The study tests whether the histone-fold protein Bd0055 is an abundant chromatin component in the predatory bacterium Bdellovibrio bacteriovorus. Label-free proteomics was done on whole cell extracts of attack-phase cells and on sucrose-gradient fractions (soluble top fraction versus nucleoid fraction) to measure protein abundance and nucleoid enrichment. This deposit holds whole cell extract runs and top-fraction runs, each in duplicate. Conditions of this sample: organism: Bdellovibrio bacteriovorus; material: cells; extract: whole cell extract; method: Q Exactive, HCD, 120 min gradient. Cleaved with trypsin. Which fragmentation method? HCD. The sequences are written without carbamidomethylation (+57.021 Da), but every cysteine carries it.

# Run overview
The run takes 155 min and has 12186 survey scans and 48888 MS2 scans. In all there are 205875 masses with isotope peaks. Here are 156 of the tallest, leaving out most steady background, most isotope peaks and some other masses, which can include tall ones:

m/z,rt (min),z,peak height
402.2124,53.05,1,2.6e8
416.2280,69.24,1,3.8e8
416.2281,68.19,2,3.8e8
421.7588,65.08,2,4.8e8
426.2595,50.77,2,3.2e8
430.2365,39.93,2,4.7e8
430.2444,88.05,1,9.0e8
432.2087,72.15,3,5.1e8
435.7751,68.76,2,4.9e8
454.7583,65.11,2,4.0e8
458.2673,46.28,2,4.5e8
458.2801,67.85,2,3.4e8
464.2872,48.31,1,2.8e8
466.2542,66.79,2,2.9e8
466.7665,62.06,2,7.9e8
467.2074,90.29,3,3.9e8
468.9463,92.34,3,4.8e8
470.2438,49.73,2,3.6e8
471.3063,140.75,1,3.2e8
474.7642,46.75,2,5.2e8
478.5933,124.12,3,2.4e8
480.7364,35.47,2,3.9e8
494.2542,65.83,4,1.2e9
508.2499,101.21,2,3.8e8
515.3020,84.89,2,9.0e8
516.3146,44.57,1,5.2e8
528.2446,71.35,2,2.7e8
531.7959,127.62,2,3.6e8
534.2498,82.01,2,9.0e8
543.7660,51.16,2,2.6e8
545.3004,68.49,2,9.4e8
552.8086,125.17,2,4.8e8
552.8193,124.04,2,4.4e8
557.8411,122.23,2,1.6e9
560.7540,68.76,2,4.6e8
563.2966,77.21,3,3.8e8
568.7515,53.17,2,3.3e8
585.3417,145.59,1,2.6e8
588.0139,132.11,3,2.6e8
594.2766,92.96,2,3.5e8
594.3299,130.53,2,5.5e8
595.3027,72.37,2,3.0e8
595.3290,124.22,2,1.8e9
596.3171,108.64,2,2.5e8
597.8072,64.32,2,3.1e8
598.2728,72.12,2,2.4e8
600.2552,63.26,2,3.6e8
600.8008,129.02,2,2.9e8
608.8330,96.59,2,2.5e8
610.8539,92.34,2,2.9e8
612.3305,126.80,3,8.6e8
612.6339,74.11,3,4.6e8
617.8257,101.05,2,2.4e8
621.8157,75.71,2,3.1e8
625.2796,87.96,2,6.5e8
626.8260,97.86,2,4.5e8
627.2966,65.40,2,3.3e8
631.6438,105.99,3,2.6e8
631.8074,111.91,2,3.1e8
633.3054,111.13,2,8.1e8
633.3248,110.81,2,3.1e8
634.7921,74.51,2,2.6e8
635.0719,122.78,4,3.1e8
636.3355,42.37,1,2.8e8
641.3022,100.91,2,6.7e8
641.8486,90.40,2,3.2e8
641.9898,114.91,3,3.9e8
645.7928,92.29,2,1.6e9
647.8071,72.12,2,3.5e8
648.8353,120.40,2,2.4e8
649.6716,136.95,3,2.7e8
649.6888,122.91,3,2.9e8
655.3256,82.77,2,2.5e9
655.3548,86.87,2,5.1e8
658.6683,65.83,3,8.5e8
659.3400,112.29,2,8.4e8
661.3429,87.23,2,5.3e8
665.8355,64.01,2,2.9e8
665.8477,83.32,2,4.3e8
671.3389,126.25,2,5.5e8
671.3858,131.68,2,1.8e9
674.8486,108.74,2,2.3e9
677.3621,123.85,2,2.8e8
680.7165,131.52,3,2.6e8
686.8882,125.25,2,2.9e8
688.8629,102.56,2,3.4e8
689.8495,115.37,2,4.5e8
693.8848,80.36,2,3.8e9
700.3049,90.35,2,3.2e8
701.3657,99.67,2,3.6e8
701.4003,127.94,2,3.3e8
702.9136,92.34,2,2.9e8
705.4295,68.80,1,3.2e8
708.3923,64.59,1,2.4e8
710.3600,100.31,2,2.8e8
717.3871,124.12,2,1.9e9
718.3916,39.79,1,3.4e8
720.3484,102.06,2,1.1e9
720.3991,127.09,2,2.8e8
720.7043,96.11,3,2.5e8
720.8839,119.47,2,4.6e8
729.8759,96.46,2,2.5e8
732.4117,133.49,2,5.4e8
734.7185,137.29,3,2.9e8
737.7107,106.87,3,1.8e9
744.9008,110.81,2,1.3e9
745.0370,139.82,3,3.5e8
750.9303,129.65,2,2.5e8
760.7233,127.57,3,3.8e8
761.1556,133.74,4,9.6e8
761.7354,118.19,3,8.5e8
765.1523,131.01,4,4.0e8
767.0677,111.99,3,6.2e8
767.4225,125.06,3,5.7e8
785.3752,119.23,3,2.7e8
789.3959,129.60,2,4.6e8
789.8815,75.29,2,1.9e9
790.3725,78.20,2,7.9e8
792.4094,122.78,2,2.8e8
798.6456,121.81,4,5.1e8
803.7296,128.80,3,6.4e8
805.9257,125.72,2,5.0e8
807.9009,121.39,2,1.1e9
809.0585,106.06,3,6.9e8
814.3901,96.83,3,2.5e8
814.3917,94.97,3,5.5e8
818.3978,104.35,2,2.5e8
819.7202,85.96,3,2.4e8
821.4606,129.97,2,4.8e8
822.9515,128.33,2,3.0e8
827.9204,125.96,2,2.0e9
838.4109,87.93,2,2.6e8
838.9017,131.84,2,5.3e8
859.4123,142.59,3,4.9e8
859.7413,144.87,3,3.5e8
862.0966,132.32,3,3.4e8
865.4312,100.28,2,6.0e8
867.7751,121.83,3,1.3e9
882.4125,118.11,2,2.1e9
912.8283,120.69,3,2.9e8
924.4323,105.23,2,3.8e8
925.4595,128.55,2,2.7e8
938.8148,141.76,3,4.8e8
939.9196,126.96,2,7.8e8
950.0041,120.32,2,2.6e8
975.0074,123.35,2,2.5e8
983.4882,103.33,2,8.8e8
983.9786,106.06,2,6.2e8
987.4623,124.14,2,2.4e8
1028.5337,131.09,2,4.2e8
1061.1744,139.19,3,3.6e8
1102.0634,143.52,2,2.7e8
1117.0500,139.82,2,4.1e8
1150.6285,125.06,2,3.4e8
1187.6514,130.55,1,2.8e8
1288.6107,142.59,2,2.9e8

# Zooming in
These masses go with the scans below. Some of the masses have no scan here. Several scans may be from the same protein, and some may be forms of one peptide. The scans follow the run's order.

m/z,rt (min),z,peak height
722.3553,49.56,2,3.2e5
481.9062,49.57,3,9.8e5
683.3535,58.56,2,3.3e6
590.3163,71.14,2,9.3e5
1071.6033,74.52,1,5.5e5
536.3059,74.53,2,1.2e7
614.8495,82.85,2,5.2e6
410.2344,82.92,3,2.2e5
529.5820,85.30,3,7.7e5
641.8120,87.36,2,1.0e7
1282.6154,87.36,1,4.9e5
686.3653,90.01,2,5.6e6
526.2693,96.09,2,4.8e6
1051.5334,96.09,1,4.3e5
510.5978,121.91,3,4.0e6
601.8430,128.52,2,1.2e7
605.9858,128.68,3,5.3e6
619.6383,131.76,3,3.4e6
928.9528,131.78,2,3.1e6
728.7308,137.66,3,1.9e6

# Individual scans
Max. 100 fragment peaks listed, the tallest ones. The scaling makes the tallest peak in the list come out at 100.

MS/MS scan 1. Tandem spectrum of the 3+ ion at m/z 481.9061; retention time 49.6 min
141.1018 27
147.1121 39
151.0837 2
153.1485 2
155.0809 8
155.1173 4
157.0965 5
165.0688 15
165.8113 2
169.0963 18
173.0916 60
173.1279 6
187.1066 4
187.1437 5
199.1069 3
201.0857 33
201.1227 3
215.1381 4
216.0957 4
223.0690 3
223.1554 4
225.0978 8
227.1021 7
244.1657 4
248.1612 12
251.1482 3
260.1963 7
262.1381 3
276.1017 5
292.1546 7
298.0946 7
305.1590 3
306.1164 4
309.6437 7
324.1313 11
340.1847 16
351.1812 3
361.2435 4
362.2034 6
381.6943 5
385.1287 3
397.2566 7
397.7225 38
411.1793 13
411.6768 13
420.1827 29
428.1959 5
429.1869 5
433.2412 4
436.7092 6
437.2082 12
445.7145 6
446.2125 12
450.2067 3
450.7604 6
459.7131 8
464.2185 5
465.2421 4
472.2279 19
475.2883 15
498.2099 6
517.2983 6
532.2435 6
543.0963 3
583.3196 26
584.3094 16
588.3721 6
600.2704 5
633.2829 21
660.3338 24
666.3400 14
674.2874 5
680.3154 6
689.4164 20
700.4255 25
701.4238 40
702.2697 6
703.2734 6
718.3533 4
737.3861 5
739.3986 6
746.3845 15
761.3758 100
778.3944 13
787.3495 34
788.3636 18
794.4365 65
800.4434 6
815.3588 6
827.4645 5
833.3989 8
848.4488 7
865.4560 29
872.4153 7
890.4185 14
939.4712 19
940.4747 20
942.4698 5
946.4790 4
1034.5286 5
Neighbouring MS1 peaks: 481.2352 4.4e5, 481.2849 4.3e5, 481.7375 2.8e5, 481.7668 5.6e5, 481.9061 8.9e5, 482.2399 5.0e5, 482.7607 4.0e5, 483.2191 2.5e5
Possible sequences:
1. LCHSLSYGEHLK	high
Assignments: y1 147.11 | y2 260.20 | y3 397.26 | b3 411.18 | b8++ 459.71 | y8-NH3++ 465.24 | b4 498.21 | y5 583.32 | b6-H2O 680.32 | y6 746.38 | y7 833.40

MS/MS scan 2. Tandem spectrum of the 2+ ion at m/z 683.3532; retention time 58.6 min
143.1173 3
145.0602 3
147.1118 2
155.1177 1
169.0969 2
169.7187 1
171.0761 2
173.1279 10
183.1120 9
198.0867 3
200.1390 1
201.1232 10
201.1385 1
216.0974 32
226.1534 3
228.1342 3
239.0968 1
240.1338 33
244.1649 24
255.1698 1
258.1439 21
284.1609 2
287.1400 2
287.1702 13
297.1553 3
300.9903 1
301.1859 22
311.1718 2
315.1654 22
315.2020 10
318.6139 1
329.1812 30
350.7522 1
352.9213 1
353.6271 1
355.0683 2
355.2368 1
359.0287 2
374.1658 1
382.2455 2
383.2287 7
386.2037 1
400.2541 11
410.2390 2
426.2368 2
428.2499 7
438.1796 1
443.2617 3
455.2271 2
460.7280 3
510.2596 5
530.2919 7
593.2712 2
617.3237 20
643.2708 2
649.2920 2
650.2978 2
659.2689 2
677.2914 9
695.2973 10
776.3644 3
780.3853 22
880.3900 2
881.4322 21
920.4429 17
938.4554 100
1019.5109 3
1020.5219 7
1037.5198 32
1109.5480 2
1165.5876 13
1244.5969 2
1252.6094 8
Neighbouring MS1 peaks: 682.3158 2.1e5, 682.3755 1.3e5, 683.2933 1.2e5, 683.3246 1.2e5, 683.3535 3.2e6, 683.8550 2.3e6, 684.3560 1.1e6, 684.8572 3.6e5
Possible sequences:
1. LSGAVGTYSSQAPK	very high
Assignments: internal-SG 145.06 | y1 147.11 | internal-AP 169.10 | a2 173.13 | b2-H2O 183.11 | internal-SQ-H2O 198.09 | b2 201.12 | internal-SQ 216.10 | y2-H2O 226.15 | internal-GAV 228.13 | b3-H2O 240.13 | y2 244.16 | b3 258.14 | internal-QAP 297.16 | a4 301.19 | b4-H2O 311.17 | internal-SGAV 315.17 | y3 315.20 | b4 329.18 | internal-SSQA 374.17 | a5 400.25 | b5-H2O 410.24 | y4-NH3 426.24 | b5 428.25 | y4 443.26 | y9-H2O++ 460.73 | y10-H2O++ 510.26 | y5 530.29 | y6 617.32 | y7 780.39 | y8 881.43 | y9-H2O 920.44 | y9 938.46 | y10-H2O 1019.51 | y10 1037.52 | y12 1165.59 | y13 1252.61

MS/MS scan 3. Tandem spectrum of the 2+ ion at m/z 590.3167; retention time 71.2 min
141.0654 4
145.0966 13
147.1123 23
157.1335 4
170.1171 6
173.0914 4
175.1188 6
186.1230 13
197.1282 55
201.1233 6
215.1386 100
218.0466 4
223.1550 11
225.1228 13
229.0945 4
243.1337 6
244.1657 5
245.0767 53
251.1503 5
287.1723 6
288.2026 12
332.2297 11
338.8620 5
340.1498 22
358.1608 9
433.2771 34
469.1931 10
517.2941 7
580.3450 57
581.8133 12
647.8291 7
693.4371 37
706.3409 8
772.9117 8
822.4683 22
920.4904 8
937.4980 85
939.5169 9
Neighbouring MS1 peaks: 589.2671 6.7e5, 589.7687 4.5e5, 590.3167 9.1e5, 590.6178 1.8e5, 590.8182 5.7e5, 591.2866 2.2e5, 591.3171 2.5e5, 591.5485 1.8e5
Possible sequences:
1. EIDEIFTGKK	very high
Assignments: y1 147.11 | internal-GK 186.12 | a2 215.14 | b2-H2O 225.12 | b2 243.13 | internal-DE 245.08 | internal-TGK 287.17 | y3 332.23 | b3-H2O 340.15 | b3 358.16 | y4 433.28 | b4-H2O 469.19 | y5 580.35 | y7 822.47 | y8 937.50

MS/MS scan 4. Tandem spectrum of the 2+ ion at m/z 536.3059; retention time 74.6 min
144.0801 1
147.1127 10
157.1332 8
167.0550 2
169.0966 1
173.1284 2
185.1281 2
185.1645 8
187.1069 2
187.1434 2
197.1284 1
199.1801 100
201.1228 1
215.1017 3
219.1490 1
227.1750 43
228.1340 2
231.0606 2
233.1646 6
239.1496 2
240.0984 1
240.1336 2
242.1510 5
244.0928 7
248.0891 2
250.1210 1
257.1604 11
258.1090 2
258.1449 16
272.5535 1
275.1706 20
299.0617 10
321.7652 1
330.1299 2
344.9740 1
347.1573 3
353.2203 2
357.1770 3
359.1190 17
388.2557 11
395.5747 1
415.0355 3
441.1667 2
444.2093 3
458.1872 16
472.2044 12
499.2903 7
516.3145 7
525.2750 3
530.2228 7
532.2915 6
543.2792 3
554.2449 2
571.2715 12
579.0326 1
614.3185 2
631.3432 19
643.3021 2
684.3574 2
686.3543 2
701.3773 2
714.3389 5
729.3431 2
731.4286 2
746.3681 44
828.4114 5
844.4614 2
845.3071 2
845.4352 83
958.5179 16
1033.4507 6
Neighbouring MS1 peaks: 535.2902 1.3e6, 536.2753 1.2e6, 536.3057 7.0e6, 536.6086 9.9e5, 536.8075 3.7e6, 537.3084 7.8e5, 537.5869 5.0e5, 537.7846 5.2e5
Possible sequences:
1. LLVDDQIQK	very high
Assignments: y1 147.11 | internal-VD-CO 187.11 | a2 199.18 | internal-VD 215.10 | b2 227.18 | internal-DD 231.06 | internal-QI 242.15 | internal-DQ 244.09 | y2-H2O 257.16 | y2-NH3 258.14 | y2 275.17 | internal-VDD 330.13 | internal-DQI 357.18 | internal-DDQ 359.12 | y3 388.26 | internal-VDDQ 458.19 | internal-DDQI 472.20 | y4-NH3 499.29 | y4 516.31 | y5-NH3 614.32 | y5 631.34 | b6 684.36 | y6-NH3 729.34 | y6 746.37 | y7-NH3 828.41 | y7 845.44 | y8 958.52

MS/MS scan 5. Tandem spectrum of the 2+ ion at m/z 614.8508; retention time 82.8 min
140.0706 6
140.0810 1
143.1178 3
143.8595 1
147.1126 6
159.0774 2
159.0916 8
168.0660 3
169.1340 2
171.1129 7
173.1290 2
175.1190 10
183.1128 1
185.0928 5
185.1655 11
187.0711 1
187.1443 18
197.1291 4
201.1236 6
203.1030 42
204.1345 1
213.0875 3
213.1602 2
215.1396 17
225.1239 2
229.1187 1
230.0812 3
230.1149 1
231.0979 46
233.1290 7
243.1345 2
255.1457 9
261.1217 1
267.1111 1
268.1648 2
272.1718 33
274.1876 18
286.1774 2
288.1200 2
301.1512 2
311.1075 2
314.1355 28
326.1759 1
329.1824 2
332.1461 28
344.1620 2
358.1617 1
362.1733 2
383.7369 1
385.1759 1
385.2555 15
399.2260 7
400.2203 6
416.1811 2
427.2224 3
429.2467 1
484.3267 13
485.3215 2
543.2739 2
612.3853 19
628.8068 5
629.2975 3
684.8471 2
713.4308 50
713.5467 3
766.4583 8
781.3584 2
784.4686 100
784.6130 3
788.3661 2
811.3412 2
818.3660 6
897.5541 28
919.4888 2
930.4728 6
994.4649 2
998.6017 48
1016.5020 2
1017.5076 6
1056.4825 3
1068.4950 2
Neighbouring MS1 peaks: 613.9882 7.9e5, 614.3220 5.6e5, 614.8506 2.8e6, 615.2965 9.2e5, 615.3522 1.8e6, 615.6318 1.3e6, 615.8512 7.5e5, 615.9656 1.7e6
Possible sequences:
1. TETIATQVIPR	very high
Assignments: y1 175.12 | internal-VI-CO 185.17 | internal-TI-CO 187.14 | internal-TI-H2O 197.13 | a2 203.10 | b2-H2O 213.09 | internal-VI 213.16 | internal-TI 215.14 | internal-TQ 230.11 | b2 231.10 | y2-NH3 255.15 | internal-TIA-H2O 268.16 | y2 272.17 | internal-TIA 286.18 | internal-ATQ 301.15 | b3-H2O 314.14 | internal-TQV 329.18 | b3 332.15 | y7-H2O++ 383.74 | y3 385.26 | internal-ATQV 400.22 | b4-H2O 427.22 | y4 484.33 | y5 612.39 | y6 713.43 | y7-H2O 766.46 | y7 784.47 | y8 897.55 | y9 998.60

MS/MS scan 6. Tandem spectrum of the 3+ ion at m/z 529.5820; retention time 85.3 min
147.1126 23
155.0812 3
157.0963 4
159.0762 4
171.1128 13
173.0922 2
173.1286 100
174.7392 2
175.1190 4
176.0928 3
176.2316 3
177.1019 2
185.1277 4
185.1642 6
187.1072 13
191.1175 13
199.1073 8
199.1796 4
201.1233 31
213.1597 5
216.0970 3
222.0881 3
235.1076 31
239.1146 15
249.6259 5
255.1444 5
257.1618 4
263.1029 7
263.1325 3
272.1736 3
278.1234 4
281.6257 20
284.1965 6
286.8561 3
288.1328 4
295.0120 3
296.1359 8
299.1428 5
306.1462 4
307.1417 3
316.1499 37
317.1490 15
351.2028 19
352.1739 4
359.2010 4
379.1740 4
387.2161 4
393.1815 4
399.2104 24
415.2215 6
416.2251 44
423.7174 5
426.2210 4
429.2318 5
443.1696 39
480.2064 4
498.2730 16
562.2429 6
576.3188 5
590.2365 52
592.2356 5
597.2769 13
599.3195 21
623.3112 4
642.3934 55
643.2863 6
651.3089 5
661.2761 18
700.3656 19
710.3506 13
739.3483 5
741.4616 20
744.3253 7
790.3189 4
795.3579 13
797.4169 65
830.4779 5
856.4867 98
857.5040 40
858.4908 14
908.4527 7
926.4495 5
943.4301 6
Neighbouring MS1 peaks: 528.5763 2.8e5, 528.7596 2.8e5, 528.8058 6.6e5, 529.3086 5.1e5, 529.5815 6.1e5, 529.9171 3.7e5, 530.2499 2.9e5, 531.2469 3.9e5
Possible sequences:
1. THGM[Oxidation]FAEPTTFGFK	very high
Assignments: y1 147.11 | b4++ 222.09 | b2 239.11 | b3-H2O 278.12 | internal-TFG-H2O 288.13 | b3 296.14 | internal-TFG 306.15 | y3 351.20 | b4-CH4SO 379.17 | y7++ 399.21 | b4 443.17 | y4 498.27 | a5 562.24 | b5 590.24 | b6-CH4SO 597.28 | y5 599.32 | internal-PTTFGF 651.31 | b6 661.28 | y6 700.37 | b7 790.32 | y7 797.42 | y8-H2O 908.45 | y8 926.45

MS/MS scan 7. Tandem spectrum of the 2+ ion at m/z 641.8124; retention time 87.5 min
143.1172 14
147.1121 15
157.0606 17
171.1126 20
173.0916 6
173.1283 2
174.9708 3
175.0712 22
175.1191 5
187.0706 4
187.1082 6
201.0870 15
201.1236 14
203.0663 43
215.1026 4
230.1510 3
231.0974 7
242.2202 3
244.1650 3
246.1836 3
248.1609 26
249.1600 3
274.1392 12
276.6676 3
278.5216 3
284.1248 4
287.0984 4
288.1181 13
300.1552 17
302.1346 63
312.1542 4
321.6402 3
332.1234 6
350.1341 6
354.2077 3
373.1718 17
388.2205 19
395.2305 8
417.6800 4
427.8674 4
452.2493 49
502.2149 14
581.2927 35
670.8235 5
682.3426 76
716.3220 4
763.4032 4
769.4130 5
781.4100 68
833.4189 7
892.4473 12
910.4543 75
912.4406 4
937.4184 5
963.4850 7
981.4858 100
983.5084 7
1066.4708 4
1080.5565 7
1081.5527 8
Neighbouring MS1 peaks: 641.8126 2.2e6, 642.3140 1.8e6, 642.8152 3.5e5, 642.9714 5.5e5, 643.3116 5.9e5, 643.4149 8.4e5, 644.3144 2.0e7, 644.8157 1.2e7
Possible sequences:
1. SDVAEVTEGFTK	very high
Assignments: internal-VA-CO 143.12 | y1 147.11 | internal-VA 171.11 | internal-AE-CO 173.09 | internal-VT-CO 173.13 | a2 175.07 | internal-EG 187.07 | internal-DV-CO 187.11 | internal-AE 201.09 | internal-VT 201.12 | b2 203.07 | internal-DV 215.10 | y2-H2O 230.15 | internal-TE 231.10 | y2 248.16 | a3 274.14 | b3-H2O 284.12 | internal-TEG 288.12 | internal-VAE 300.16 | b3 302.13 | b4 373.17 | y3 395.23 | y4 452.25 | b5 502.21 | y5 581.29 | y6 682.34 | y7-H2O 763.40 | y7 781.41 | y8-H2O 892.45 | y8 910.45 | y9-H2O 963.49 | y9 981.49 | y10 1080.56 | y10 isotope 1081.55

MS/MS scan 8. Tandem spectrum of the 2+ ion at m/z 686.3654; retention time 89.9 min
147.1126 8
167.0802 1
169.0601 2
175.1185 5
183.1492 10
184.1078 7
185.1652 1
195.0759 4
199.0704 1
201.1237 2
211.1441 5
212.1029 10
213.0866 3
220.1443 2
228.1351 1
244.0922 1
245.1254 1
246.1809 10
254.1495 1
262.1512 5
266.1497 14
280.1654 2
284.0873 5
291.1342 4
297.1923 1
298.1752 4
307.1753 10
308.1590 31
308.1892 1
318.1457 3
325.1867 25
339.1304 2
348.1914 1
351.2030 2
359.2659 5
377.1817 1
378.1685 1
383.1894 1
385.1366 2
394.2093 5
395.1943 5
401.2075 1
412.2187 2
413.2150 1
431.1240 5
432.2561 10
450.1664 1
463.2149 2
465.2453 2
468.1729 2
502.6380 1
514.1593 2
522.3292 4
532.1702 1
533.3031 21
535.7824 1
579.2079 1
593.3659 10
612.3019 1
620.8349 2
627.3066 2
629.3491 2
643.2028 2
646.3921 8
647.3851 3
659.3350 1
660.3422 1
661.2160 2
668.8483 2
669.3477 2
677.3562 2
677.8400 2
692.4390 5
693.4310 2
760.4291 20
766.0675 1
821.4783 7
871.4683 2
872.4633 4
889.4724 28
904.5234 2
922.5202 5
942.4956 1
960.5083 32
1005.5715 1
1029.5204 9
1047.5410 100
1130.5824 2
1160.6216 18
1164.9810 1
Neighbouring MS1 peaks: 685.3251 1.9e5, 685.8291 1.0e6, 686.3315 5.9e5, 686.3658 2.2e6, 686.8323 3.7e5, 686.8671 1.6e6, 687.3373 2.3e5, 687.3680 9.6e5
Possible sequences:
1. NPISAENITGLSR	very high
Assignments: y1 175.12 | internal-PI-CO 183.15 | a2 184.11 | b2-NH3 195.08 | internal-IS 201.12 | internal-PI 211.14 | b2 212.10 | internal-NI 228.14 | internal-EN 244.09 | y2-NH3 245.13 | y2 262.15 | internal-PIS-H2O 280.17 | a3 297.19 | internal-PIS 298.18 | b3-H2O 307.18 | b3-NH3 308.16 | b3 325.19 | b4-H2O 394.21 | b4-NH3 395.19 | b4 412.22 | y4 432.26 | b5-H2O 465.25 | y5 533.30 | b6 612.30 | y12-NH3++ 620.83 | y12++ 629.35 | y6 646.39 | p-H2O++ 677.36 | y7 760.43 | y8-H2O 871.47 | y8 889.47 | y9-H2O 942.50 | y9 960.51 | y10 1047.54 | y11 1160.62
Probably mixed in: EGDM[Oxidation]TEVAYIVK [z=2] - y1 147.11 | y2 246.18 | y3 359.27 | y4 522.33 | y5 593.37 | y7 821.48 | y8 922.52

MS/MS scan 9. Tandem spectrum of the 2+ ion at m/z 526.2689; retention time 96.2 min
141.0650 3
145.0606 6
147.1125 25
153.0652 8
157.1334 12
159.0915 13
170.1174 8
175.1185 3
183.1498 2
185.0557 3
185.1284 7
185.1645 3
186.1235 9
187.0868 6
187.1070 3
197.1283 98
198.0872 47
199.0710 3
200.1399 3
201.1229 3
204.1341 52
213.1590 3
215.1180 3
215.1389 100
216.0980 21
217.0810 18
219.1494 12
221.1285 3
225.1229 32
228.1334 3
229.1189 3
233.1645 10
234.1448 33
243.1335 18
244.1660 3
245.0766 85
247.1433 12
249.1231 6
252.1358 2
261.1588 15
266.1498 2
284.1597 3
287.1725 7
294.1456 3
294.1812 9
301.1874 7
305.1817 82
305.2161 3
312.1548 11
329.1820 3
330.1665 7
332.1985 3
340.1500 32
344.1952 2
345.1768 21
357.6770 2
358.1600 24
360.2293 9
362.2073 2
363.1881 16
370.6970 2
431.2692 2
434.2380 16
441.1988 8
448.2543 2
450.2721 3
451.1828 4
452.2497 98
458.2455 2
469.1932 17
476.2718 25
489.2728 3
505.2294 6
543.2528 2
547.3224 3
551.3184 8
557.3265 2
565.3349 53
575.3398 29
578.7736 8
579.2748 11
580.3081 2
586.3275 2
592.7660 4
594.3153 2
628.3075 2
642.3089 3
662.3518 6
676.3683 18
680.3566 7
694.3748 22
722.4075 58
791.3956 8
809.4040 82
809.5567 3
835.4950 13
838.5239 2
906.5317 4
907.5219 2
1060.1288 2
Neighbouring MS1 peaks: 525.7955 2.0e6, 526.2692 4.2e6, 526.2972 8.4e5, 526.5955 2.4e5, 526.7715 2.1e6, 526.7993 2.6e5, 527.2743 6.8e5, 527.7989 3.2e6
Relative to scan 3, this peptide measures about 128.10 Da lighter. The peaks in common include scan 3's b2, b3 and y1. Moved by the same mass: scan 3's y3 to 204.13 (y2 here), y4 to 305.18 (y3 here), y5 to 452.25 (y4 here), y7 to 694.37 (y6 here), y8 to 809.40 (y7 here).
Possible sequences:
1. EIDEIFTGK	very high
Assignments: y1 147.11 | y2-H2O 186.12 | y2-NH3 187.11 | internal-ID-CO 201.12 | y2 204.13 | a2 215.14 | internal-DE-CO 217.08 | internal-FT-CO 221.13 | b2-H2O 225.12 | internal-ID 229.12 | internal-IF-CO 233.16 | b2 243.13 | internal-DE 245.08 | internal-FT 249.12 | internal-IF 261.16 | y3-H2O 287.17 | y3 305.18 | a3 330.17 | b3-H2O 340.15 | internal-IFT-H2O 344.20 | b3 358.16 | internal-IFT 362.21 | y4-H2O 434.24 | y4 452.25 | b4-H2O 469.19 | internal-DEIF 505.23 | y5-H2O 547.32 | y5 565.33 | y6-H2O 676.37 | y6 694.37 | y7-H2O 791.40 | y7 809.40
Probably mixed in: GSALFVIESK [z=2] - b2 145.06 | b3 216.10 | y2 234.14 | b4 329.18 | y3 363.19 | y4 476.27 | y5 575.34 | y6 722.41 | y7 835.50 | y8 906.53

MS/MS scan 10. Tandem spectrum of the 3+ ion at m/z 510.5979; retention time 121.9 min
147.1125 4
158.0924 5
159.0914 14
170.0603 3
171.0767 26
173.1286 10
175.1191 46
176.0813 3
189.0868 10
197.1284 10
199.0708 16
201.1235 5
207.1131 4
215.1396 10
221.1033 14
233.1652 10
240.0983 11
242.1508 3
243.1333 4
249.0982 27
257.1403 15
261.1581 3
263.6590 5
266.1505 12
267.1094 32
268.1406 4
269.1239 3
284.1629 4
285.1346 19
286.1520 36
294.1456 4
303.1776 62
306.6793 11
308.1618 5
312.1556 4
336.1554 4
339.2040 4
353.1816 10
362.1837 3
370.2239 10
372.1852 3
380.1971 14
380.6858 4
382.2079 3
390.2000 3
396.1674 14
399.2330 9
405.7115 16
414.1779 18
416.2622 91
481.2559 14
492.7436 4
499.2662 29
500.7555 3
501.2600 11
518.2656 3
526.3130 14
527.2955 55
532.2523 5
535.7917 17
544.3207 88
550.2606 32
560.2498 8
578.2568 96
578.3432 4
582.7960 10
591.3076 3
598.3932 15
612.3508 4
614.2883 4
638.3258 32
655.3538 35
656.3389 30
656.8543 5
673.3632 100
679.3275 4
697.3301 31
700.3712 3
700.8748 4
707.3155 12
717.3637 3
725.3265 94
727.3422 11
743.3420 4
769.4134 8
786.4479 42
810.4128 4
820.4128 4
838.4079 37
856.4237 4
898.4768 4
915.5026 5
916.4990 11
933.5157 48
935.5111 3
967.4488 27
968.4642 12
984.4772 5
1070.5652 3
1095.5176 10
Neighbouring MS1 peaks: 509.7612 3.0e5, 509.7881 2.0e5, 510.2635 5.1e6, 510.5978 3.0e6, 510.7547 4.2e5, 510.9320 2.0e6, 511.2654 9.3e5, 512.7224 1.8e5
Possible sequences: not identified

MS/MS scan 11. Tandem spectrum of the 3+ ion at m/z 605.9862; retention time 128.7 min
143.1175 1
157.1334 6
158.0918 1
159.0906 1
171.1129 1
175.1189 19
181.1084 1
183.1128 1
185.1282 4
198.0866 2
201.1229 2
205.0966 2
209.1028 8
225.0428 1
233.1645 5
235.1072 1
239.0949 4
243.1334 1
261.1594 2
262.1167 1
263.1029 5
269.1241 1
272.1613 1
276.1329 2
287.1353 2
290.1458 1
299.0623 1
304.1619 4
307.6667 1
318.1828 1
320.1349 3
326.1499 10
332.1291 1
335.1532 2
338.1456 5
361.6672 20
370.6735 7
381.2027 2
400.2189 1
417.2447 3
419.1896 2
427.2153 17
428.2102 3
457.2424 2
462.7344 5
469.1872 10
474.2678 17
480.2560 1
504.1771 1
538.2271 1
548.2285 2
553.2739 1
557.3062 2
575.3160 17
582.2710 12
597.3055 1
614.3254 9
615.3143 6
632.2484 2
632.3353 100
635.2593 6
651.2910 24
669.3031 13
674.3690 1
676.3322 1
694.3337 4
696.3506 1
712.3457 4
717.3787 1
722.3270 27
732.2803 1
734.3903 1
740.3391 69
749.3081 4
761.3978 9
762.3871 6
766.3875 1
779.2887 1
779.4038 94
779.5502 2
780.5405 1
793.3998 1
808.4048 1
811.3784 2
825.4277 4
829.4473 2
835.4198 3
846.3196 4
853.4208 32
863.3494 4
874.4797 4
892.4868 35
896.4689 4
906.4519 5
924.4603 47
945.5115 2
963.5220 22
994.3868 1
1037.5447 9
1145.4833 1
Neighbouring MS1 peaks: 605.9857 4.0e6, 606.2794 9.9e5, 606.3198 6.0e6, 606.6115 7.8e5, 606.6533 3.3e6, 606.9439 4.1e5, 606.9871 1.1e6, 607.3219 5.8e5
Possible sequences:
1. HAEMLSALALFGTGLER	very high
Assignments: internal-GL-CO 143.12 | internal-AL-CO 157.13 | y1-NH3 158.09 | internal-GL 171.11 | y1 175.12 | a2 181.11 | internal-LS-H2O 183.11 | internal-AL 185.13 | internal-LS 201.12 | internal-FG 205.10 | b2 209.10 | internal-LF-CO 233.16 | internal-LE 243.13 | internal-LF 261.16 | internal-LSA 272.16 | y2-NH3 287.14 | y2 304.16 | y6-H2O++ 307.67 | internal-LFG 318.18 | b3-H2O 320.13 | b6-H2O++ 326.15 | internal-AEM 332.13 | b6++ 335.15 | b3 338.15 | b7-H2O++ 361.67 | b7++ 370.67 | y7-H2O++ 381.20 | y3-NH3 400.22 | y3 417.24 | b8++ 427.22 | y4-NH3 457.24 | b9++ 462.73 | b4 469.19 | y4 474.27 | y5-H2O 557.31 | y5 575.32 | b5 582.27 | y6-H2O 614.33 | y6-NH3 615.31 | y6 632.34 | b6-H2O 651.29 | b6 669.30 | a7 712.35 | b7-H2O 722.33 | b7 740.34 | y7-H2O 761.40 | y7 779.40 | a8 825.43 | b8-H2O 835.42 | b8 853.42 | y8-H2O 874.48 | y8 892.49 | a9 896.47 | b9-H2O 906.45 | b9 924.46 | y9-H2O 945.51 | y9 963.52 | b10 1037.54
Probably mixed in: FDFQVGLFNNSEEDR [z=3] - b2 263.10 | y2 290.15 | y3 419.19 | b4 538.23 | y4 548.23 | y5 635.26 | y6 749.31 | y7 863.35

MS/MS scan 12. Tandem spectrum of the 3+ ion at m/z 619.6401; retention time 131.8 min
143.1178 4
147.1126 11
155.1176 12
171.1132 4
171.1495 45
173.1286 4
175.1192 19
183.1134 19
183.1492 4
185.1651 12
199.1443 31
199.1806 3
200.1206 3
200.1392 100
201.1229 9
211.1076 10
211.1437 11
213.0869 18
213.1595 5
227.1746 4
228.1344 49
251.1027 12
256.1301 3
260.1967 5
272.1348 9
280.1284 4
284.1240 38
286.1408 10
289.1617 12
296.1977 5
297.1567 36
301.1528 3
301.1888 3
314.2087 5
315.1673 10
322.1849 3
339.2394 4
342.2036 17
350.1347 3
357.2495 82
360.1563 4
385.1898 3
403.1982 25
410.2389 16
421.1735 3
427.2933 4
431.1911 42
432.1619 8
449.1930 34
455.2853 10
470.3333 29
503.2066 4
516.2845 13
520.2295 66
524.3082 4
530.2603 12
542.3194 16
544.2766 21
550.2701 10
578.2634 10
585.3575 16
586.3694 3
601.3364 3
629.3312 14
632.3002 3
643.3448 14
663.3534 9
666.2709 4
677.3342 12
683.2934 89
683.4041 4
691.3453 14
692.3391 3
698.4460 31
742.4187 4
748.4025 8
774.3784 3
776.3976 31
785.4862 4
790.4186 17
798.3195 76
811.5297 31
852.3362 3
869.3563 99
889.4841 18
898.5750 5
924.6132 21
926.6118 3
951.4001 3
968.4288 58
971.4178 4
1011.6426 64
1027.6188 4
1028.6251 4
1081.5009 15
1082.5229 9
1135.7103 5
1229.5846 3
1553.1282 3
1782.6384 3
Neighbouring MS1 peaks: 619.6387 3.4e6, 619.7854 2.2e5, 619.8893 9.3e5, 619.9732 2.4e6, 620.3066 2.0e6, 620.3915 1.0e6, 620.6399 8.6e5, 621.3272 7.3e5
Possible sequences:
1. VVFPDAFIVADYACNR	very high
Assignments: a2 171.15 | y1 175.12 | b2 199.14 | y2-NH3 272.13 | internal-PDA 284.12 | internal-VAD 286.14 | y2 289.16 | internal-ADY 350.13 | internal-FPD 360.16 | internal-ADYA 421.17 | internal-FPDA 431.19 | y3-NH3 432.16 | y3 449.19 | y4-NH3 503.21 | y4 520.23 | internal-PDAFI 544.28 | a6 601.34 | b6 629.33 | internal-PDAFIV 643.34 | y5-NH3 666.27 | y5 683.29 | a7 748.40 | b7 776.40 | y6 798.32 | y7-NH3 852.34 | y7 869.36 | b8 889.48 | y8-NH3 951.40 | y8 968.43 | y9 1081.50
Probably mixed in: NLSLILDIPLK [z=2] - y1 147.11 | b2 228.13 | y2 260.20 | b3 315.17 | y3 357.25 | y4 470.33 | y5 585.36 | y6 698.45 | y7 811.53 | y8 924.61 | y9 1011.64

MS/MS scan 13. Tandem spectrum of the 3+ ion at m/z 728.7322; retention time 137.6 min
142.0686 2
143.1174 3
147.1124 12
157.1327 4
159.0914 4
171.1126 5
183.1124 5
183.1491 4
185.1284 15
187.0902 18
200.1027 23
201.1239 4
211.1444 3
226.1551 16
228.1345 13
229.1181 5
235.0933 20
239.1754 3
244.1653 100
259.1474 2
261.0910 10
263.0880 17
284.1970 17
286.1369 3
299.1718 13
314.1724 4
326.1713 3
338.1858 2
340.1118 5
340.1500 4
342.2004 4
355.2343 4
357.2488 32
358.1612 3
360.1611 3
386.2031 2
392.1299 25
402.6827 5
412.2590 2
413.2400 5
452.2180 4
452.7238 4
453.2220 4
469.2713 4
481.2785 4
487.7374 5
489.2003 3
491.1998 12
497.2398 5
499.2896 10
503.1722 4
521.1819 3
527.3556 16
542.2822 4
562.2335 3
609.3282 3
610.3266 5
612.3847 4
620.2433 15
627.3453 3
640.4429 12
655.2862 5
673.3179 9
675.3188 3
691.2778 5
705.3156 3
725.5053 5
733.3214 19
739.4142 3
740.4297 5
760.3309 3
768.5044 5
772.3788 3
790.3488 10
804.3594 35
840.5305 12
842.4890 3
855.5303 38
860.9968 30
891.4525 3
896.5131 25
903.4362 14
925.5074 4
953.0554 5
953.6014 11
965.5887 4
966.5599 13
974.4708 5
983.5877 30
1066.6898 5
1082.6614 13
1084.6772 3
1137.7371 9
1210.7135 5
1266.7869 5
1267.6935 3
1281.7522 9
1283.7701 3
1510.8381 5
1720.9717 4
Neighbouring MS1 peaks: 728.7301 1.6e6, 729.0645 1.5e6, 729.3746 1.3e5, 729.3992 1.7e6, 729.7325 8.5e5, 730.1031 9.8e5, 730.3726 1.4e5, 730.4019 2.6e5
Possible sequences:
1. MMEVEIAVAQVQSQLGIIPK	very high
Assignments: internal-AV-CO 143.12 | y1 147.11 | internal-IA-CO 157.13 | internal-AV 171.11 | internal-IP-CO 183.15 | internal-IA 185.13 | internal-AQ 200.10 | internal-EV-CO 201.12 | internal-IP 211.14 | y2-H2O 226.16 | internal-QV 228.13 | internal-EV 229.12 | a2 235.09 | y2 244.17 | internal-ME 261.09 | b2 263.09 | internal-IAV 284.20 | internal-VAQ 299.17 | internal-EIA 314.17 | internal-EVE-H2O 340.15 | internal-VEI 342.20 | internal-IAVA 355.23 | y3 357.25 | internal-EVE 358.16 | internal-MEV 360.16 | internal-SQLG 386.20 | b3 392.13 | internal-VEIA 413.24 | internal-MEVE 489.20 | b4 491.20 | y5 527.36 | b5 620.24 | y6 640.44 | b6 733.32 | y7 768.50 | b7 804.36 | y8 855.53 | b8 903.44 | y9-H2O 965.59 | y9-NH3 966.56 | b9 974.47 | y9 983.59 | y10 1082.66 | y11 1210.71 | y12 1281.75

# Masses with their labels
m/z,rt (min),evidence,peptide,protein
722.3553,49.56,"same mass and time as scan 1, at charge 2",LCHSLSYGEHLK,purB
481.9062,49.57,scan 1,LCHSLSYGEHLK,purB
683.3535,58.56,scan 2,LSGAVGTYSSQAPK,purB
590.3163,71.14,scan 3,EIDEIFTGKK,purB
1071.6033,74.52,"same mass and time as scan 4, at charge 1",LLVDDQIQK,purB
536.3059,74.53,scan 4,LLVDDQIQK,purB
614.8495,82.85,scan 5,TETIATQVIPR,purB
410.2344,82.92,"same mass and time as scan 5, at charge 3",TETIATQVIPR,purB
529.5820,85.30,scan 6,THGM[Oxidation]FAEPTTFGFK,purB
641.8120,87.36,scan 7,SDVAEVTEGFTK,purB
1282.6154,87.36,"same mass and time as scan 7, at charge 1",SDVAEVTEGFTK,purB
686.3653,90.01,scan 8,NPISAENITGLSR,purB
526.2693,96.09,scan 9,EIDEIFTGK,purB
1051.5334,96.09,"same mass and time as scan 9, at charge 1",EIDEIFTGK,purB
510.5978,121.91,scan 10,unlabelled,-
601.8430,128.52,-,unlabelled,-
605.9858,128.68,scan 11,HAEMLSALALFGTGLER,purB
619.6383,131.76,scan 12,VVFPDAFIVADYACNR,purB
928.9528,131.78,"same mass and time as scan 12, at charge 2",VVFPDAFIVADYACNR,purB
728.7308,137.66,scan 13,MMEVEIAVAQVQSQLGIIPK,purB

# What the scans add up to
- Scans 1, 2, 3, 4, 5, 6, 7, 8, 9, 11, 12 and 13: 12 peptides of Adenylosuccinate lyase (purB, Q6MLQ8). These scans cover residues 14-33, 131-144, 171-184, 197-207, 210-226, 237-248, 261-273, 302-317, 369-380, 383-391 and 397-406 of its 418 residues.